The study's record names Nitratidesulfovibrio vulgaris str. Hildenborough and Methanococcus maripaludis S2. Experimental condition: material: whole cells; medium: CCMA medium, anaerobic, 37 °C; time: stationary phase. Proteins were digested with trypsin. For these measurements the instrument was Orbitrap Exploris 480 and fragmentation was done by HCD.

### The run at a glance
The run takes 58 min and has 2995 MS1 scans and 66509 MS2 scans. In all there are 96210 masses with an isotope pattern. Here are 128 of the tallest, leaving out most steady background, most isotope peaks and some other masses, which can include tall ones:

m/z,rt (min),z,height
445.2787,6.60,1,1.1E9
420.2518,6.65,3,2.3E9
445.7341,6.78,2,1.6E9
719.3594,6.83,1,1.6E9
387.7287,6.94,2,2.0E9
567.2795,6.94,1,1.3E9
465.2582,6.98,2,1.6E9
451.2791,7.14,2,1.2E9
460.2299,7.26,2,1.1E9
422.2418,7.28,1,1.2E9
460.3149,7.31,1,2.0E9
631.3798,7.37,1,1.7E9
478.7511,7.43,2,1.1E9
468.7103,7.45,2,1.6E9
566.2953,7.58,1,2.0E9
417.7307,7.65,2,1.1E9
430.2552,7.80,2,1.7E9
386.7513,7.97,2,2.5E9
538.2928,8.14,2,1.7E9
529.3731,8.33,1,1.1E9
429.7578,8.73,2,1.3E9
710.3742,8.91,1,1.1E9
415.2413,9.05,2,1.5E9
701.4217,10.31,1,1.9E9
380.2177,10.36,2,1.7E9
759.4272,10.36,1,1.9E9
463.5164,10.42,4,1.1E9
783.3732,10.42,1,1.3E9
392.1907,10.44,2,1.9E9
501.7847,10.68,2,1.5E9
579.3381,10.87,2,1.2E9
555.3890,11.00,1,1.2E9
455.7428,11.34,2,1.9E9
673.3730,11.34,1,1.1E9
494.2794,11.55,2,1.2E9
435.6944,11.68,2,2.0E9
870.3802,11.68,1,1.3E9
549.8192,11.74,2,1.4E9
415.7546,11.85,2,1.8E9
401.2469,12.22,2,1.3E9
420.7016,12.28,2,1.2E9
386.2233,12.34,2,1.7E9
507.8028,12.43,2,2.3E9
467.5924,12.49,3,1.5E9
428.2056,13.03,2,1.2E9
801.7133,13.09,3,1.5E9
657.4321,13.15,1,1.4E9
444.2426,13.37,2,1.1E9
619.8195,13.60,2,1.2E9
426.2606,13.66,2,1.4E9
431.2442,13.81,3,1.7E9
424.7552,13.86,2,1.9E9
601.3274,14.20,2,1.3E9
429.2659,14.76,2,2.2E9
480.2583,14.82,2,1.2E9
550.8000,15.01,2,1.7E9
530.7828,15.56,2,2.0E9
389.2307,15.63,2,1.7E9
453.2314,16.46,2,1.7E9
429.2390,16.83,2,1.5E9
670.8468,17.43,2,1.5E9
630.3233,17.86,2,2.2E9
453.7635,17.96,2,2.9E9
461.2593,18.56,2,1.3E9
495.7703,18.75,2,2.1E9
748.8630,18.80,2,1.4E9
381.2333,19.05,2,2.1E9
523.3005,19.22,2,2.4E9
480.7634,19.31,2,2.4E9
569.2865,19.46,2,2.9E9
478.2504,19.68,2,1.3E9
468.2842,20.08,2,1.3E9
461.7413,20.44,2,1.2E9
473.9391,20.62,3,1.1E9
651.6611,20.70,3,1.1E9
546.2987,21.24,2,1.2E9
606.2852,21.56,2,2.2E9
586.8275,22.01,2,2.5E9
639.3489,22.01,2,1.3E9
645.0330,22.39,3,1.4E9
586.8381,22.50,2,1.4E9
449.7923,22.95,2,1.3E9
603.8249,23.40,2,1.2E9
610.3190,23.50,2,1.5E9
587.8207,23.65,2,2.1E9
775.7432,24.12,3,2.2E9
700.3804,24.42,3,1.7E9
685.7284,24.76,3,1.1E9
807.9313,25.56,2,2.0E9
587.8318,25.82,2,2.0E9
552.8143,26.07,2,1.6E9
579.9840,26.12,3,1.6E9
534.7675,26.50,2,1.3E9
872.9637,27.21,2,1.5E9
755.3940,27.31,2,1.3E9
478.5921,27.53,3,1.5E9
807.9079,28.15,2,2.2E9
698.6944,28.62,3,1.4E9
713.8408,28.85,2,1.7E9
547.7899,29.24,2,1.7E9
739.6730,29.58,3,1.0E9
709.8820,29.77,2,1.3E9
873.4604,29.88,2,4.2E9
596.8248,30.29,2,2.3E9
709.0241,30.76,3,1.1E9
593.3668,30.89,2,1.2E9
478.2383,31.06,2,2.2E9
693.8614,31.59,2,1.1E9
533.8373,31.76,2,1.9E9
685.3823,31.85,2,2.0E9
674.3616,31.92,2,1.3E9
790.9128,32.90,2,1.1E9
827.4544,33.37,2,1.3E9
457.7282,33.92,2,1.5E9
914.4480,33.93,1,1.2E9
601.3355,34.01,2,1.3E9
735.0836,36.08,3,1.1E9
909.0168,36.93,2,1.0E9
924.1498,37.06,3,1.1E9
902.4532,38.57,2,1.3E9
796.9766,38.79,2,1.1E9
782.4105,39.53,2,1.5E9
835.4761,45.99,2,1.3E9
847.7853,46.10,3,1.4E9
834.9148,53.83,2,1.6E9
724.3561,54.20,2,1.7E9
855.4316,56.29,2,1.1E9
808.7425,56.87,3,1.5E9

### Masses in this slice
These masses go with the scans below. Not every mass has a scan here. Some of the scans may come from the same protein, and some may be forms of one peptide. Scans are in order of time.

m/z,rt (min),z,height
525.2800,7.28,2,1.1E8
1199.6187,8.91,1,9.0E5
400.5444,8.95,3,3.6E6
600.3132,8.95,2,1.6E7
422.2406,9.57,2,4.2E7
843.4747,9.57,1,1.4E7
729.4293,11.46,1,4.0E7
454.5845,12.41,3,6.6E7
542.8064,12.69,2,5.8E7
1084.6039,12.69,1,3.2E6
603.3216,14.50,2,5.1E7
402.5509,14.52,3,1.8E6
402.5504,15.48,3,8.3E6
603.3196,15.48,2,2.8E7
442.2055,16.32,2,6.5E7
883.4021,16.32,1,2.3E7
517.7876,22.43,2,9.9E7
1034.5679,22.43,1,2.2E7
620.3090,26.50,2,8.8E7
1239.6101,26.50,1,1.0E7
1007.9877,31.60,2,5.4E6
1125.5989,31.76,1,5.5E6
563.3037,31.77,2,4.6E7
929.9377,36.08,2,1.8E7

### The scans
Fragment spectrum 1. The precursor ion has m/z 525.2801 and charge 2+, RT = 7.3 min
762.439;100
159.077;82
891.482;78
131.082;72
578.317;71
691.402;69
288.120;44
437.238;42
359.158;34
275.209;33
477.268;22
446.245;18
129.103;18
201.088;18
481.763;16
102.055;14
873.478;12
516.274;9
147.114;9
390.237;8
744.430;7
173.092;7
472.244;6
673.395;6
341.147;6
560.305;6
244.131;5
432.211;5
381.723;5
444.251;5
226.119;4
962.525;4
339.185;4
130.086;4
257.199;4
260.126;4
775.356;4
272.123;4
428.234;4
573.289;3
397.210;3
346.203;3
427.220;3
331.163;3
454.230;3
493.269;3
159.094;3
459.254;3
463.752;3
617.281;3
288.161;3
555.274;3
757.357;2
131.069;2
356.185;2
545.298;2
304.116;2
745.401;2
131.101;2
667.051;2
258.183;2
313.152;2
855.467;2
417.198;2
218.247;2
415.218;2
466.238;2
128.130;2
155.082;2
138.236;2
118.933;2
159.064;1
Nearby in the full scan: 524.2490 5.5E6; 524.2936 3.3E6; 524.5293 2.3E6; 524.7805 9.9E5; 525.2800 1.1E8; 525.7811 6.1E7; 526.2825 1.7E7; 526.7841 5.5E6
Ion assignments: 147.11: y1, 275.21: y2, 390.24: y3, 477.27: y4, 578.32: y5, 691.40: y6, 346.20: y6^2, 762.44: y7, 381.72: y7^2, 891.48: y8, 446.25: y8^2, 962.53: y9, 481.76: y9^2, 159.08: b2, 288.12: b3, 359.16: b4, 472.24: b5, 573.29: b6, 775.36: b8, 129.10: y1-H2O, 130.09: y1-NH3, 257.20: y2-H2O, 258.18: y2-NH3, 459.25: y4-H2O, 560.31: y5-H2O, 673.40: y6-H2O, 744.43: y7-H2O, 873.48: y8-H2O, 437.24: y8-H2O^2, 341.15: b4-H2O, 454.23: b5-H2O, 555.27: b6-H2O, 131.08: a2, 260.13: a3, 331.16: a4, 444.25: a5, 545.30: a6, 516.27: precursor-H2O^2, 173.09: internal AE-CO, 201.09: internal AE, 244.13: internal DK, 272.12: internal AEA, 304.12: internal TSD, 415.22: internal EALT, 417.20: internal LTSD, 432.21: internal TSDK, 102.06: immonium E
Candidates, best first:
#1 SAEALTSDKK [near certain]
Source protein: Protein HflC (DVU_0683, Q72E95, Nitratidesulfovibrio vulgaris)

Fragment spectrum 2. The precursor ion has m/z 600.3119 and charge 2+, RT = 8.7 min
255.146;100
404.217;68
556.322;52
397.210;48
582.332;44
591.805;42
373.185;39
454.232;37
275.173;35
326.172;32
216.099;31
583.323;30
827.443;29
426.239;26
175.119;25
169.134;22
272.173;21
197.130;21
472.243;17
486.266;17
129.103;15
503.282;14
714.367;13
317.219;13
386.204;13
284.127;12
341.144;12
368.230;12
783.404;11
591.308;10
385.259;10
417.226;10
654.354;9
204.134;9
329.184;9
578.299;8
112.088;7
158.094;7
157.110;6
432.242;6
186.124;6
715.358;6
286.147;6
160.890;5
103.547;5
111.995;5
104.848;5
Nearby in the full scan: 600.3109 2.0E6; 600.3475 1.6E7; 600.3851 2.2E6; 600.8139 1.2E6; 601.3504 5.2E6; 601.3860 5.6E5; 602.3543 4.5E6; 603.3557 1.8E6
Ion assignments: 175.12: y1, 417.23: y3, 714.37: y6, 827.44: y7, 373.19: b3, 486.27: b4, 583.32: b5, 654.35: b6, 783.40: b7, 157.11: y1-H2O, 158.09: y1-NH3, 286.15: y2-NH3, 591.31: precursor-H2O^2, 591.81: precursor-NH3^2, 326.17: internal DLP, 397.21: internal DLPA, 112.09: immonium R-NH3
Candidates, best first:
#1 RTDLPAENQR [near certain]
Source protein: Protein HflC (DVU_0683, Q72E95, Nitratidesulfovibrio vulgaris)

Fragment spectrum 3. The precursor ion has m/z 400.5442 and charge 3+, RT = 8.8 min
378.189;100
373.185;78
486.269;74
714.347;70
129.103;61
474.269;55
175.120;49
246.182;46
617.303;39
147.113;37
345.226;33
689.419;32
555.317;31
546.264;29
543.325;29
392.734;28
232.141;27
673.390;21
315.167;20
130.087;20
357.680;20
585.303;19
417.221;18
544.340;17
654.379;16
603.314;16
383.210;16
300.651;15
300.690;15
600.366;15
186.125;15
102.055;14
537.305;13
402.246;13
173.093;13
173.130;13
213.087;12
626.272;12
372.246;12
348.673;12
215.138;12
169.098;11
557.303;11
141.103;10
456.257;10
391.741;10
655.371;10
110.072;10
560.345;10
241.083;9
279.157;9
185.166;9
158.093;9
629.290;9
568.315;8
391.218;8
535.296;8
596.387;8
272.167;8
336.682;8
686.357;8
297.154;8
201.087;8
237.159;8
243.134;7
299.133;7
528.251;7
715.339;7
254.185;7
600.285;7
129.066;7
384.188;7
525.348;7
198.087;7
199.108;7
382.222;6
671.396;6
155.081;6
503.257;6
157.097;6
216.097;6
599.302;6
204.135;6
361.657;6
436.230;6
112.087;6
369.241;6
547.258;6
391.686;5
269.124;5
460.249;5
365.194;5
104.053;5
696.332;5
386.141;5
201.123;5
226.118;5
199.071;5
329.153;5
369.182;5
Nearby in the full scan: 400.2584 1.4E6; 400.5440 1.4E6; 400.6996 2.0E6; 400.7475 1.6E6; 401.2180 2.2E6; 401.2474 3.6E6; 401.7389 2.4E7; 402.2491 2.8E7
The same neutral mass as scan 2, at another charge and at about the same time. The peaks in common include scan 2's b3, b4, y1 and y3.
Ion assignments: 175.12: y1, 417.22: y3, 546.26: y4, 617.30: y5, 714.35: y6, 357.68: y6^2, 373.19: b3, 486.27: b4, 158.09: y1-NH3, 528.25: y4-H2O, 348.67: y6-H2O^2, 102.06: immonium E, 112.09: immonium R-NH3
Candidates, best first:
#1 RTDLPAENQR [near certain]
Source protein: Protein HflC (DVU_0683, Q72E95, Nitratidesulfovibrio vulgaris)

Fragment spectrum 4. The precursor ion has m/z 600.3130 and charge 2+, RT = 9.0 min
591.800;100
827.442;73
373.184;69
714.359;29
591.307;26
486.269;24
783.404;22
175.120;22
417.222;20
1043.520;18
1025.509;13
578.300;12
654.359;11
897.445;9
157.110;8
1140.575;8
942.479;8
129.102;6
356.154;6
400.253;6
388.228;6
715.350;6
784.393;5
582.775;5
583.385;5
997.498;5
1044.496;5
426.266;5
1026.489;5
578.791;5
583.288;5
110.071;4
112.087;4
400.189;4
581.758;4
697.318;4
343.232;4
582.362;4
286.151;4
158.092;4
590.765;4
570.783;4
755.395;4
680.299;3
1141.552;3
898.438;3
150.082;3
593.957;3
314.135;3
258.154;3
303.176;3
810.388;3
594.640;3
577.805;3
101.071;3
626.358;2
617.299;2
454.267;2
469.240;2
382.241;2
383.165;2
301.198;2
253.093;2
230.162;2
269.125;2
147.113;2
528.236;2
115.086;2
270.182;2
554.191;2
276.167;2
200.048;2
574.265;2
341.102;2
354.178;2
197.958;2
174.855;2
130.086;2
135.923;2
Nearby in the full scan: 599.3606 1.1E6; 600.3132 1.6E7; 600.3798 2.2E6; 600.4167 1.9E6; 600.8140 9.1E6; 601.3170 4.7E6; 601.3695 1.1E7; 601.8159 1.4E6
The same neutral mass as scan 3, at another charge and at about the same time. The peaks in common include scan 3's b3, b4, y1, y3, y5 and y6.
Ion assignments: 175.12: y1, 303.18: y2, 417.22: y3, 617.30: y5, 714.36: y6, 827.44: y7, 942.48: y8, 1043.52: y9, 258.15: b2, 373.18: b3, 486.27: b4, 654.36: b6, 783.40: b7, 897.45: b8, 1025.51: b9, 157.11: y1-H2O, 158.09: y1-NH3, 286.15: y2-NH3, 1026.49: y9-NH3, 356.15: b3-NH3, 469.24: b4-NH3, 230.16: a2, 591.31: precursor-H2O^2, 591.80: precursor-NH3^2, 101.07: immonium Q, 112.09: immonium R-NH3
Candidates, best first:
#1 RTDLPAENQR [near certain]
Source protein: Protein HflC (DVU_0683, Q72E95, Nitratidesulfovibrio vulgaris)

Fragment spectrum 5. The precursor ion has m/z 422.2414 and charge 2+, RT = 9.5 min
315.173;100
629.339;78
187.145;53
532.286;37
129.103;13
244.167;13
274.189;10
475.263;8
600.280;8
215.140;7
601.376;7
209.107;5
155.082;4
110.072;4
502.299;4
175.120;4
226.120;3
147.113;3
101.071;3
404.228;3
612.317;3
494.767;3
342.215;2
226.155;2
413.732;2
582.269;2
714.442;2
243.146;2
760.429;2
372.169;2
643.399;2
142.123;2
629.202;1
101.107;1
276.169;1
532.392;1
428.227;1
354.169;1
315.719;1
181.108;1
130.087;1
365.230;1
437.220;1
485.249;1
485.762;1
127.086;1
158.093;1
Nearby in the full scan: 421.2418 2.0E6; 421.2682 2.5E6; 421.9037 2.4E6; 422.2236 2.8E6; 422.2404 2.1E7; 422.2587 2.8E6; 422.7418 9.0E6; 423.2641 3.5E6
Ion assignments: 175.12: y1, 276.17: y2, 404.23: y3, 475.26: y4, 532.29: y5, 629.34: y6, 315.17: y6^2, 215.14: b2, 158.09: y1-NH3, 612.32: y6-NH3, 187.15: a2, 127.09: internal PG-CO, 155.08: internal PG, 226.12: internal PGA, 101.07: immonium Q
Candidates, best first:
#1 TIPGAQTR [near certain]
Source protein: Protein HflC (DVU_0683, Q72E95, Nitratidesulfovibrio vulgaris)

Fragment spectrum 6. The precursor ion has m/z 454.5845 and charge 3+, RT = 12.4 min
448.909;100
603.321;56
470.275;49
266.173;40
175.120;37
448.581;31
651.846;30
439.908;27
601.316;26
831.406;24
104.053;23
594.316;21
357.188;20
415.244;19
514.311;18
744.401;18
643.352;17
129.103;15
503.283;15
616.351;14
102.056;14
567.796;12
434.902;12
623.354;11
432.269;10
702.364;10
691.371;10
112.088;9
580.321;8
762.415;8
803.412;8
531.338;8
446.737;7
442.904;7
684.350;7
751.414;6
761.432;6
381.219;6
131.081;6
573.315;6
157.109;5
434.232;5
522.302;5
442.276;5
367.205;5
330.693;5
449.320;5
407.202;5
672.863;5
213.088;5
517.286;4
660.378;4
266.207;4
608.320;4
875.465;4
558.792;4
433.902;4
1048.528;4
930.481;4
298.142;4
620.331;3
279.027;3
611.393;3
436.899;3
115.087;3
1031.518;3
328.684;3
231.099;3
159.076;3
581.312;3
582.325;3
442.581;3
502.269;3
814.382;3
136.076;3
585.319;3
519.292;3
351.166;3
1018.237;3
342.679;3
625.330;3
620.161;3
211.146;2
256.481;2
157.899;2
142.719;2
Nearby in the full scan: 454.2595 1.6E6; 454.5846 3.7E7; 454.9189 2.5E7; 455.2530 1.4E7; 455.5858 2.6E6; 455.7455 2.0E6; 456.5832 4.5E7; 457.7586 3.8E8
Ion assignments: 175.12: y1, 432.27: y3, 531.34: y4, 266.17: y4^2, 660.38: y5, 330.69: y5^2, 761.43: y6, 381.22: y6^2, 446.74: y7^2, 503.28: y8^2, 567.80: y9^2, 603.32: y10^2, 357.19: b3, 470.28: b4, 601.32: b5, 702.36: b6, 831.41: b7, 930.48: b8, 1031.52: b9, 594.32: b10^2, 157.11: y1-H2O, 415.24: y3-NH3, 514.31: y4-NH3, 643.35: y5-NH3, 744.40: y6-NH3, 558.79: y9-H2O^2, 684.35: b6-H2O, 342.68: b6-H2O^2, 814.38: b7-NH3, 407.20: b7-H2O^2, 585.32: b10-H2O^2, 442.28: a4, 803.41: a7, 448.58: precursor-H2O^3, 448.91: precursor-NH3^3, 213.09: internal TE-H2O, 231.10: internal TE, 102.06: immonium E, 104.05: immonium M, 112.09: immonium R-NH3
Candidates, best first:
#1 RAEIMTEVTRR [near certain]
Source protein: Protein HflC (DVU_0683, Q72E95, Nitratidesulfovibrio vulgaris)

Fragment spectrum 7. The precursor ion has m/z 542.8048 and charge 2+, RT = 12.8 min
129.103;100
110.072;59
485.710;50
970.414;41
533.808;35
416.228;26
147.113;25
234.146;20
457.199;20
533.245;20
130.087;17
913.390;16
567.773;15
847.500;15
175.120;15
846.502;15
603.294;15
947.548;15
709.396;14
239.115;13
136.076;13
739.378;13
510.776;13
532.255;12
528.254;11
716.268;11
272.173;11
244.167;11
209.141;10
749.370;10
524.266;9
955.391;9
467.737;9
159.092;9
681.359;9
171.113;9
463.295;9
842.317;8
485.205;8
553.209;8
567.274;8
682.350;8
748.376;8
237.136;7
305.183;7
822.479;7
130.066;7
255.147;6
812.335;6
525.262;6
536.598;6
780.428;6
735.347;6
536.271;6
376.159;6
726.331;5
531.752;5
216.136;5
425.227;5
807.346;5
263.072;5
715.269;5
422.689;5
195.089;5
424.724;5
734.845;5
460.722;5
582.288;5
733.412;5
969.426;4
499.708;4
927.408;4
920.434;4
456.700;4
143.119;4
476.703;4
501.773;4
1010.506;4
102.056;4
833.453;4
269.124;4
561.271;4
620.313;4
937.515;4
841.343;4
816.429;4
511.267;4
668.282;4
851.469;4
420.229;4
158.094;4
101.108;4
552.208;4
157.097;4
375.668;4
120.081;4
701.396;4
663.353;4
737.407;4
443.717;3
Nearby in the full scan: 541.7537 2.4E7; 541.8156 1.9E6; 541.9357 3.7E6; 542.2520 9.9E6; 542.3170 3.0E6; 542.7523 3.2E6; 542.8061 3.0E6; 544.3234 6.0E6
Ion assignments: 147.11: y1, 234.15: y2, 305.18: y3, 733.41: y7, 846.50: y8, 947.55: y9, 239.12: b2, 582.29: b5, 681.36: b6, 780.43: b7, 851.47: b8, 129.10: y1-H2O, 130.09: y1-NH3, 216.14: y2-H2O, 663.35: b6-H2O, 833.45: b8-H2O, 101.11: immonium K, 102.06: immonium E, 110.07: immonium H, 847.50: y8 isotope
Candidates, best first:
#1 HTLTEVVASK [near certain]
Source protein: Protein HflC (DVU_0683, Q72E95, Nitratidesulfovibrio vulgaris)

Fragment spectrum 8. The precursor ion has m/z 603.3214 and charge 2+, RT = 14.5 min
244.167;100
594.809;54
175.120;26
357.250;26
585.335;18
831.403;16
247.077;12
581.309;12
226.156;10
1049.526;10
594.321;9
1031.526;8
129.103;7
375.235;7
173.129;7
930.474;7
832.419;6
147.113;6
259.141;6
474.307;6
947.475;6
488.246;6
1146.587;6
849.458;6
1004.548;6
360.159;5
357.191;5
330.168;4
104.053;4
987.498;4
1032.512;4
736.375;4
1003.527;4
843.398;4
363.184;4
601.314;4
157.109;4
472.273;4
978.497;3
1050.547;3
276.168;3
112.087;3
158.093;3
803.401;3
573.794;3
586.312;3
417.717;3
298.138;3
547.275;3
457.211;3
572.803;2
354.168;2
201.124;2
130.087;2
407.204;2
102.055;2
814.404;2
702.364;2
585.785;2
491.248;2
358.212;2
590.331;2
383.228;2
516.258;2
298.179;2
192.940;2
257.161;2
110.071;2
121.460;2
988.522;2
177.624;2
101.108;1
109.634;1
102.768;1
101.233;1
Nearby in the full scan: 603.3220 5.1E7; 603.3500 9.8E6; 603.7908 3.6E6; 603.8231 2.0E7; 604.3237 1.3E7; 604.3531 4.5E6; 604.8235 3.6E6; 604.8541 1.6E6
Compared with scan 6, this peptide measures about 156.10 Da lighter. The peaks in common include that scan's b3, b5, b6, b7, b8, b9 and y1. Shifted by that mass, divided by the ion's charge: scan 6's b10^2 to 516.26 (b9^2 here), y3 to 276.17 (y2 here), y4 to 375.24 (y3 here).
Ion assignments: 175.12: y1, 276.17: y2, 375.24: y3, 736.38: y6, 849.46: y7, 978.50: y8, 1049.53: y9, 357.19: b3, 601.31: b5, 702.36: b6, 831.40: b7, 930.47: b8, 1031.53: b9, 516.26: b9^2, 157.11: y1-H2O, 158.09: y1-NH3, 259.14: y2-NH3, 358.21: y3-NH3, 832.42: y7-NH3, 1032.51: y9-NH3, 407.20: b7-H2O^2, 1003.53: a9, 594.32: precursor-H2O^2, 594.81: precursor-NH3^2, 330.17: internal TEV, 102.06: immonium E, 104.05: immonium M, 112.09: immonium R-NH3
Candidates, best first:
#1 RAEIMTEVTR [near certain]
Source protein: Protein HflC (DVU_0683, Q72E95, Nitratidesulfovibrio vulgaris)

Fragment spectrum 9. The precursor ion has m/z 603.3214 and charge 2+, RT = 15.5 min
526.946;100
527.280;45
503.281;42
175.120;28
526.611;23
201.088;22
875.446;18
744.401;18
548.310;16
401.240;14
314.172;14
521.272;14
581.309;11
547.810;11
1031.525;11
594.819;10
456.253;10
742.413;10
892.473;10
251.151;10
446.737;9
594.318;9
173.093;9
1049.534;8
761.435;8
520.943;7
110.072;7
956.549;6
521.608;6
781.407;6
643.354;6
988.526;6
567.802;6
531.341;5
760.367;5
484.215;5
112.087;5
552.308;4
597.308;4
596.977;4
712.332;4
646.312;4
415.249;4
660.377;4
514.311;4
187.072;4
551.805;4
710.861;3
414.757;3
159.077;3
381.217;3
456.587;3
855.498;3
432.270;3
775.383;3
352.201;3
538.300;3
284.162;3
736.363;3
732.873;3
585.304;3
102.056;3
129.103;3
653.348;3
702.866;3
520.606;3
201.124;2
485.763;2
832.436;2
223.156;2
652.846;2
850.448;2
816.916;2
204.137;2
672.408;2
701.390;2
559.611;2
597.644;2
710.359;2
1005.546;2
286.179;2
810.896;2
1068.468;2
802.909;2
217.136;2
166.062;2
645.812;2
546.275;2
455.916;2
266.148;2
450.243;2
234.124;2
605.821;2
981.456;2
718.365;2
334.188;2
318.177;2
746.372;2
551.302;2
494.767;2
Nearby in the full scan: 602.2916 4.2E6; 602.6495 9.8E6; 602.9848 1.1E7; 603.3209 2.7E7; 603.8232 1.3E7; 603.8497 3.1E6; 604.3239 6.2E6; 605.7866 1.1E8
Compared with scan 6, the neutral mass is about 156.10 Da lighter. Recurring here: scan 6's y3, y4, y5, y6, y6^2, y7^2, y8^2 and y9^2. Moved by the same mass: scan 6's b3 to 201.09 (b2 here), b4 to 314.17 (b3 here).
Ion assignments: 175.12: y1, 432.27: y3, 531.34: y4, 660.38: y5, 761.44: y6, 381.22: y6^2, 892.47: y7, 446.74: y7^2, 1005.55: y8, 503.28: y8^2, 567.80: y9^2, 201.09: b2, 314.17: b3, 1031.53: b9, 415.25: y3-NH3, 514.31: y4-NH3, 643.35: y5-NH3, 744.40: y6-NH3, 875.45: y7-NH3, 988.53: y8-NH3, 494.77: y8-NH3^2, 173.09: a2, 286.18: a3, 594.32: precursor-H2O^2, 102.06: immonium E, 112.09: immonium R-NH3, 594.82: precursor-H2O^2 isotope
Candidates, best first:
#1 AEIMTEVTRR [near certain]
Source protein: Protein HflC (DVU_0683, Q72E95, Nitratidesulfovibrio vulgaris)
Probable co-eluting peptide: LHTLPVVENGK (2+, m/z 603.85): 204.14: y2, 251.15: b2, 318.18: y3, 352.20: b3, 742.41: y7, 855.50: y8, 956.55: y9

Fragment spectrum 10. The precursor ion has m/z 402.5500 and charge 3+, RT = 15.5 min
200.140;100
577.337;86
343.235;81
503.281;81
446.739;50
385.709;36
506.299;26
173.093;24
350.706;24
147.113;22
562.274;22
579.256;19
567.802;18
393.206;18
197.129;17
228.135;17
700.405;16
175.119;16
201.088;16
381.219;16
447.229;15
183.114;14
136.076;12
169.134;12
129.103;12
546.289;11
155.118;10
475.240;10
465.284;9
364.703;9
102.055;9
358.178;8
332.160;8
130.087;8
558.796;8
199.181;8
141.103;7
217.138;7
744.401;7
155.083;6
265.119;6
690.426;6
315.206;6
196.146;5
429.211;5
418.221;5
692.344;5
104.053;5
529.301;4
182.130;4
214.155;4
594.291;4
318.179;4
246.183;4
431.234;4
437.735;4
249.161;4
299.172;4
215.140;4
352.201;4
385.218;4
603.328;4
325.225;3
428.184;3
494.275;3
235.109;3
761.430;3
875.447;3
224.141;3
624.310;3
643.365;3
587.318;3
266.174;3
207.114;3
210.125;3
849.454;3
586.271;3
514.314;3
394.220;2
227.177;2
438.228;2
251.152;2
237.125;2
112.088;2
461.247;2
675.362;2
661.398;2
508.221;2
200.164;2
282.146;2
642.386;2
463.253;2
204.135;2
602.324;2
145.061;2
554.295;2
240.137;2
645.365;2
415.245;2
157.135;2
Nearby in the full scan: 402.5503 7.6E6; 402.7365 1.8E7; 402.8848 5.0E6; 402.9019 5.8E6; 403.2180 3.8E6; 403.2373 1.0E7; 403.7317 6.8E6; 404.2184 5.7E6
Same neutral mass as scan 9, at another charge and at about the same time. Recurring here: scan 9's b2, y1, y6, y6^2, y7^2, y8^2 and y9^2.
Ion assignments: 175.12: y1, 266.17: y4^2, 761.43: y6, 381.22: y6^2, 446.74: y7^2, 503.28: y8^2, 567.80: y9^2, 201.09: b2, 415.25: y3-NH3, 514.31: y4-NH3, 744.40: y6-NH3, 875.45: y7-NH3, 437.74: y7-H2O^2, 438.23: y7-NH3^2, 494.28: y8-H2O^2, 558.80: y9-H2O^2, 173.09: a2, 102.06: immonium E, 104.05: immonium M, 112.09: immonium R-NH3
Candidates, best first:
#1 AEIMTEVTRR [near certain]
Source protein: Protein HflC (DVU_0683, Q72E95, Nitratidesulfovibrio vulgaris)
Probable co-eluting peptide: NIAYPVK (2+, m/z 402.74): 147.11: y1, 228.14: b2, 246.18: y2, 299.17: b3, 343.24: y3, 506.30: y4, 577.34: y5, 690.43: y6

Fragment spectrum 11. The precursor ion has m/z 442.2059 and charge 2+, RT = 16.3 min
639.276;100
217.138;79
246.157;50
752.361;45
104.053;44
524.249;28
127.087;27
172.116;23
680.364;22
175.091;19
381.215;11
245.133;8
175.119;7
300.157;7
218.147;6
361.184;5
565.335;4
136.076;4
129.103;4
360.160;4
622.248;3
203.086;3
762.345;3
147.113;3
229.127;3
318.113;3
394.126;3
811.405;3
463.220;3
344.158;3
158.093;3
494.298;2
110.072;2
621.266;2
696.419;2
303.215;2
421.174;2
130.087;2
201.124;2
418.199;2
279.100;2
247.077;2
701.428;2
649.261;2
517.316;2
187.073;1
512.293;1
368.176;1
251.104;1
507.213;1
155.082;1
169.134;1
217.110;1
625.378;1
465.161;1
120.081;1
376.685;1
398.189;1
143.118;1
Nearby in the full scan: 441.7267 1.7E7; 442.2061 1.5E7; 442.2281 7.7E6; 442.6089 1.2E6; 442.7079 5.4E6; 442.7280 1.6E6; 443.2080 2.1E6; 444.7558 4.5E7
Ion assignments: 175.12: y1, 246.16: y2, 361.18: y3, 524.25: y4, 639.28: y5, 752.36: y6, 376.69: y6^2, 245.13: b2, 360.16: b3, 158.09: y1-NH3, 229.13: y2-NH3, 344.16: y3-NH3, 621.27: y5-H2O, 622.25: y5-NH3, 217.14: a2, 187.07: internal DA, 251.10: internal DY-CO, 279.10: internal DY, 394.13: internal DYD, 465.16: internal DYDA, 507.21: internal LDYD, 104.05: immonium M, 136.08: immonium Y
Candidates, best first:
#1 MLDYDAR [near certain]
Source protein: Protein HflC (DVU_0683, Q72E95, Nitratidesulfovibrio vulgaris)
Probable co-eluting peptide: AMDAIYAK (2+, m/z 441.73): 147.11: y1, 203.09: b2, 318.11: b3, 381.22: y3, 494.30: y4, 565.34: y5, 680.36: y6, 811.41: y7

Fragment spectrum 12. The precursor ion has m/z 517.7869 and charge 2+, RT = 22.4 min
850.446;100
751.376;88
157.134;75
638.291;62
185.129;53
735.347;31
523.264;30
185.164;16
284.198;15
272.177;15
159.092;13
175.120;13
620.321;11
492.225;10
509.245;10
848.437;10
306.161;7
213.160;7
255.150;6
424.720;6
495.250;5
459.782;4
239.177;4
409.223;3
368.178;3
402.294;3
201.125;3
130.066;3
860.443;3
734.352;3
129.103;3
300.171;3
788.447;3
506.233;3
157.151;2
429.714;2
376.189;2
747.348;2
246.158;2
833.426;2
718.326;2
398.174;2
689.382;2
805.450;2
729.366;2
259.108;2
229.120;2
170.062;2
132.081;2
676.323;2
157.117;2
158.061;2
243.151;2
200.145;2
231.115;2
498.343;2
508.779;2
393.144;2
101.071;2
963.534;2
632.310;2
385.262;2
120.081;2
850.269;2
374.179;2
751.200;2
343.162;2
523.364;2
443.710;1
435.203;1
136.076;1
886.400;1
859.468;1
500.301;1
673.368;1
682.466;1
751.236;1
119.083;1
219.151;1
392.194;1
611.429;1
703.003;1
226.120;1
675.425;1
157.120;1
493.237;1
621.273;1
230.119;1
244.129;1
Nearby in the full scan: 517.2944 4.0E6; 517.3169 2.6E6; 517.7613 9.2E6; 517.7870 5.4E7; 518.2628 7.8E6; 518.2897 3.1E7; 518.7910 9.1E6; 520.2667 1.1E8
Ion assignments: 175.12: y1, 246.16: y2, 409.22: y3, 523.26: y4, 638.29: y5, 751.38: y6, 376.19: y6^2, 850.45: y7, 963.53: y8, 185.13: b2, 284.20: b3, 392.19: y3-NH3, 506.23: y4-NH3, 734.35: y6-NH3, 833.43: y7-NH3, 157.13: a2, 508.78: precursor-H2O^2, 185.16: internal IV-CO, 201.13: internal LD-CO, 213.16: internal IV, 229.12: internal LD, 343.16: internal LDN, 393.14: internal DNY, 136.08: immonium Y
Candidates, best first:
#1 AIVLDNYAR [near certain]
Source protein: Protein HflC (DVU_0683, Q72E95, Nitratidesulfovibrio vulgaris)

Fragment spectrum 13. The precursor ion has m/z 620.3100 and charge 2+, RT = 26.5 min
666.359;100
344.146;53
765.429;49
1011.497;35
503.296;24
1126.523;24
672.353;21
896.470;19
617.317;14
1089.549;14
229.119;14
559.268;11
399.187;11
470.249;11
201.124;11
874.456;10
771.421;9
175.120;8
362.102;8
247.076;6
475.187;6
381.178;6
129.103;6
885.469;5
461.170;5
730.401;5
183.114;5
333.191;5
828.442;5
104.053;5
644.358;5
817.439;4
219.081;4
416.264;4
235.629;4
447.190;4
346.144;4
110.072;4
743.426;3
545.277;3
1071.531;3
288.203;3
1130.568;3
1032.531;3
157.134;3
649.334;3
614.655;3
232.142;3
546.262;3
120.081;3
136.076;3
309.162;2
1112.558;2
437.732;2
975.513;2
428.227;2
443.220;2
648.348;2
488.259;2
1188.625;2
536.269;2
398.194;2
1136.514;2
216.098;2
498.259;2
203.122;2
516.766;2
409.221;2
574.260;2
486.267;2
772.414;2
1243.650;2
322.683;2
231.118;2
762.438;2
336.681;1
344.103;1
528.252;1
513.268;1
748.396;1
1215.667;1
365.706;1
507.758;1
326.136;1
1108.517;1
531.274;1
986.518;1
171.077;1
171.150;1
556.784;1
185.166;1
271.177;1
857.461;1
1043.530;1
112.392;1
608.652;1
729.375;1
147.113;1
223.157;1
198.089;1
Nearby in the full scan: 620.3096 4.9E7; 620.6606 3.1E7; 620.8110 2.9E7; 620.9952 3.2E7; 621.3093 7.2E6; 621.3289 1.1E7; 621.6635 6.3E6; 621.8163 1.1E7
Ion assignments: 175.12: y1, 288.20: y2, 416.26: y3, 503.30: y4, 666.36: y5, 765.43: y6, 896.47: y7, 1011.50: y8, 1126.52: y9, 229.12: b2, 344.15: b3, 475.19: b4, 574.26: b5, 271.18: y2-NH3, 486.27: y4-NH3, 648.35: y5-H2O, 649.33: y5-NH3, 748.40: y6-NH3, 1108.52: y9-H2O, 326.14: b3-H2O, 201.12: a2, 447.19: a4, 546.26: a5, 198.09: internal SQ-H2O, 203.12: internal MV-CO, 216.10: internal SQ, 219.08: internal DM-CO, 231.12: internal MV, 247.08: internal DM, 346.14: internal DMV, 362.10: internal DDM, 461.17: internal DDMV, 104.05: immonium M, 136.08: immonium Y
Candidates, best first:
#1 LDDMVYSQLR [near certain]
Source protein: Protein HflC (DVU_0683, Q72E95, Nitratidesulfovibrio vulgaris)
Probable co-eluting peptide: GRDVMLVGGTGSLFHTGR (3+, m/z 620.66): 232.14: y2, 333.19: y3, 428.23: b4, 470.25: y4, 559.27: b5, 617.32: y5, 672.35: b6, 730.40: y6, 771.42: b7, 817.44: y7, 828.44: b8, 874.46: y8, 885.47: b9, 986.52: b10, 1032.53: y10, 1043.53: b11, 1089.55: y11, 1130.57: b12, 1243.65: b13

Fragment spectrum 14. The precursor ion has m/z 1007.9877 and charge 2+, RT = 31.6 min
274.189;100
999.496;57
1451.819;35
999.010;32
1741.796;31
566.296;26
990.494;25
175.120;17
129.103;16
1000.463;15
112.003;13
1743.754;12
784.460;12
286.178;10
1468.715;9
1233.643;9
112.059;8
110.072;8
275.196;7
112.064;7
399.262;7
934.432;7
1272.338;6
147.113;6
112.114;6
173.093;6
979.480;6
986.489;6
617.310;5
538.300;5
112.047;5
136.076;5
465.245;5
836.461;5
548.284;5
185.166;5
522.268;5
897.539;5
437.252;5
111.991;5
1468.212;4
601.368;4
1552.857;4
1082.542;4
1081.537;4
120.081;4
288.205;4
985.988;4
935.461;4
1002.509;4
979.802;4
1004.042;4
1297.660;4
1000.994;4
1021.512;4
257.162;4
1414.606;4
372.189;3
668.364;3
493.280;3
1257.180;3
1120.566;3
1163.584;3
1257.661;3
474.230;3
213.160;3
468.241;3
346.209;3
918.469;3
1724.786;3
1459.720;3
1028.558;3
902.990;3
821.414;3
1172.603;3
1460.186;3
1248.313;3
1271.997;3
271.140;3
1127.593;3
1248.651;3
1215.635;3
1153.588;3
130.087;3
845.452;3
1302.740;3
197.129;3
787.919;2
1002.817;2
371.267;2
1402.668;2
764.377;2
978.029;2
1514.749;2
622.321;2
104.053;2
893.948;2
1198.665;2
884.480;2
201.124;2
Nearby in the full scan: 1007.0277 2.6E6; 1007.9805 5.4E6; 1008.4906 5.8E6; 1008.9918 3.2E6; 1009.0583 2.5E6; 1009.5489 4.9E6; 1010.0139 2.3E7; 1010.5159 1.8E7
Ion assignments: 175.12: y1, 274.19: y2, 601.37: y5, 918.47: y8, 1081.54: y9, 474.23: b4, 934.43: b8, 1414.61: b12, 1741.80: b15, 257.16: y2-NH3, 372.19: y3-NH3, 104.05: immonium M, 136.08: immonium Y, 1082.54: y9 isotope
Candidates, best first:
#1 RTSELMSEYGMEVIDVR [very likely]
Source protein: Protein HflC (DVU_0683, Q72E95, Nitratidesulfovibrio vulgaris)

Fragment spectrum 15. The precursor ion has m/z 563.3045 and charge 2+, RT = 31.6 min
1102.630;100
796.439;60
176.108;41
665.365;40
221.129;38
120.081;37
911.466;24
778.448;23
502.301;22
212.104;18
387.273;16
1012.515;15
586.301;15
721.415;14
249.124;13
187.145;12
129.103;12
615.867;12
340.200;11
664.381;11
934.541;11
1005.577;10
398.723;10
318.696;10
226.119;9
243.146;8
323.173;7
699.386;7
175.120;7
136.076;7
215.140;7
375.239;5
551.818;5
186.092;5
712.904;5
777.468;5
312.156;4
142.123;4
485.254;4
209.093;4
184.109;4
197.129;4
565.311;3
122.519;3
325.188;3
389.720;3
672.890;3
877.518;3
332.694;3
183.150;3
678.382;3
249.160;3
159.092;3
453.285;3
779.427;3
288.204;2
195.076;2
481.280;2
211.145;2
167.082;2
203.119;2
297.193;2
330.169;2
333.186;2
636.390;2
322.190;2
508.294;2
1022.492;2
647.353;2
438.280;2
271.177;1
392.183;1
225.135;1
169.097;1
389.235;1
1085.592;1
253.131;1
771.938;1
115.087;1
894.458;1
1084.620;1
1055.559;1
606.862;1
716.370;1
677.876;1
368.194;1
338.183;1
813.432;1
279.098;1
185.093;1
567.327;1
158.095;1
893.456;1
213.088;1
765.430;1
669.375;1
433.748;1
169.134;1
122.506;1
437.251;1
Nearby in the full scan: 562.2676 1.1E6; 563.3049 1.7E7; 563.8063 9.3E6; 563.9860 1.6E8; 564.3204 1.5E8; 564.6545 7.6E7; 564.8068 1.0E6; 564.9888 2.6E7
Ion assignments: 175.12: y1, 338.18: y2, 485.25: y3, 586.30: y4, 699.39: y5, 796.44: y6, 398.72: y6^2, 911.47: y7, 1012.52: y8, 215.14: b2, 330.17: b3, 158.10: y1-NH3, 389.72: y6-H2O^2, 893.46: y7-H2O, 197.13: b2-H2O, 312.16: b3-H2O, 187.15: a2, 120.08: immonium F, 136.08: immonium Y, 894.46: y7-H2O isotope
Candidates, best first:
#1 ITDPLTFYR [near certain]
Source protein: Protein HflC (DVU_0683, Q72E95, Nitratidesulfovibrio vulgaris)
Probable co-eluting peptide: FTPNKPAGVLYDVLR (3+, m/z 563.99): 249.12: b2, 288.20: y2, 387.27: y3, 502.30: y4, 665.37: y5, 778.45: y6, 813.43: b8, 877.52: y7, 934.54: y8, 1005.58: y9, 1102.63: y10

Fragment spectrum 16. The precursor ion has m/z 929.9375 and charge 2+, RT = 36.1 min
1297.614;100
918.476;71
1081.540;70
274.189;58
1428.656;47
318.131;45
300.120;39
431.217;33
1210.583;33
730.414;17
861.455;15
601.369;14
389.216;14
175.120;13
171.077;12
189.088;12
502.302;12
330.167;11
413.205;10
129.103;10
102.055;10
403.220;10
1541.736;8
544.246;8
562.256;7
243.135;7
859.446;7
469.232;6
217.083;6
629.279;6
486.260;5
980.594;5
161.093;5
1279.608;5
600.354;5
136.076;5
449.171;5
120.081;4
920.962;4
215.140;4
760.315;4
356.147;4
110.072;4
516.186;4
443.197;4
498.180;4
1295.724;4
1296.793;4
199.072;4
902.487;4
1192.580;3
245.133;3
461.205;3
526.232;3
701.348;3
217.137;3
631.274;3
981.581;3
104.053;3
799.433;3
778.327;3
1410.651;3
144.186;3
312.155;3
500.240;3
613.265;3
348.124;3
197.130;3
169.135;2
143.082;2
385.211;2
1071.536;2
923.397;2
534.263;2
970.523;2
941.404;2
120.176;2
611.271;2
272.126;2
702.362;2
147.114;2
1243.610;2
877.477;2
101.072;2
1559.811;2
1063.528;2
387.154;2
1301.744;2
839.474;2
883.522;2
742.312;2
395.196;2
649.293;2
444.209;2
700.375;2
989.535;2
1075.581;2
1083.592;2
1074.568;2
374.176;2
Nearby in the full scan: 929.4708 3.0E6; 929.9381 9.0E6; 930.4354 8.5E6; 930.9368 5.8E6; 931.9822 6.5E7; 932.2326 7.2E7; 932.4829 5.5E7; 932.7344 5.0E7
Against scan 14, the neutral mass is about 156.10 Da lighter. Shared peaks include that scan's y1, y2, y5, y8 and y9. Moved by the same mass: scan 14's b4 to 318.13 (b3 here), b8 to 778.33 (b7 here).
Ion assignments: 175.12: y1, 274.19: y2, 389.22: y3, 502.30: y4, 601.37: y5, 730.41: y6, 861.46: y7, 918.48: y8, 1081.54: y9, 1210.58: y10, 1297.61: y11, 1428.66: y12, 1541.74: y13, 189.09: b2, 318.13: b3, 431.22: b4, 562.26: b5, 649.29: b6, 778.33: b7, 941.40: b8, 1063.53: y9-H2O, 1192.58: y10-H2O, 1279.61: y11-H2O, 1410.65: y12-H2O, 171.08: b2-H2O, 300.12: b3-H2O, 413.21: b4-H2O, 544.25: b5-H2O, 631.27: b6-H2O, 760.32: b7-H2O, 161.09: a2, 403.22: a4, 534.26: a5, 199.07: internal SE-H2O, 215.14: internal EL-CO, 217.08: internal SE, 217.14: internal LM-CO, 243.14: internal EL, 245.13: internal LM, 312.16: internal SEL-H2O, 330.17: internal SEL, 348.12: internal MSE, 374.18: internal ELM, 102.06: immonium E, 104.05: immonium M, 136.08: immonium Y
Candidates, best first:
#1 TSELMSEYGMEVIDVR [near certain]
Source protein: Protein HflC (DVU_0683, Q72E95, Nitratidesulfovibrio vulgaris)

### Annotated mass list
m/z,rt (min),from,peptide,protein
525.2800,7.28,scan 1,SAEALTSDKK,Protein HflC (Q72E95)
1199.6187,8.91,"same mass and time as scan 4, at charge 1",RTDLPAENQR,Protein HflC (Q72E95)
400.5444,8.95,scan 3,RTDLPAENQR,Protein HflC (Q72E95)
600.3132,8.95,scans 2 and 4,RTDLPAENQR,Protein HflC (Q72E95)
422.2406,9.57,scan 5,TIPGAQTR,Protein HflC (Q72E95)
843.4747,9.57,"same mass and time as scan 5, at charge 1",TIPGAQTR,Protein HflC (Q72E95)
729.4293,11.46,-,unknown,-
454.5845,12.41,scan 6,RAEIMTEVTRR,Protein HflC (Q72E95)
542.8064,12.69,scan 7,HTLTEVVASK,Protein HflC (Q72E95)
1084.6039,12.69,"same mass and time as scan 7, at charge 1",HTLTEVVASK,Protein HflC (Q72E95)
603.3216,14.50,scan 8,RAEIMTEVTR,Protein HflC (Q72E95)
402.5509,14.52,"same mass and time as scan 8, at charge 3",RAEIMTEVTR,Protein HflC (Q72E95)
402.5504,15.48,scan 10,AEIMTEVTRR,Protein HflC (Q72E95)
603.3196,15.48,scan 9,AEIMTEVTRR,Protein HflC (Q72E95)
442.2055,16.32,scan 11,MLDYDAR,Protein HflC (Q72E95)
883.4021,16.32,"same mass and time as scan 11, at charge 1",MLDYDAR,Protein HflC (Q72E95)
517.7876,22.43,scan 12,AIVLDNYAR,Protein HflC (Q72E95)
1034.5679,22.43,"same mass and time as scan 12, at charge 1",AIVLDNYAR,Protein HflC (Q72E95)
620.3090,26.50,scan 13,LDDMVYSQLR,Protein HflC (Q72E95)
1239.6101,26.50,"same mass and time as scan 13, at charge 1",LDDMVYSQLR,Protein HflC (Q72E95)
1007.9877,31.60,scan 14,RTSELMSEYGMEVIDVR,Protein HflC (Q72E95)
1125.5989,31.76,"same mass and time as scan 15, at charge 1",ITDPLTFYR,Protein HflC (Q72E95)
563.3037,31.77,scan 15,ITDPLTFYR,Protein HflC (Q72E95)
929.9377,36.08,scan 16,TSELMSEYGMEVIDVR,Protein HflC (Q72E95)

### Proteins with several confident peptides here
- Scans 1, 2, 3, 4, 5, 6, 7, 8, 9, 10, 11, 12, 13, 14, 15 and 16: 13 peptides of Protein HflC (DVU_0683, Q72E95, Nitratidesulfovibrio vulgaris). These scans cover residues 66-91, 94-102, 106-123, 129-165 and 168-177 of its 283 residues.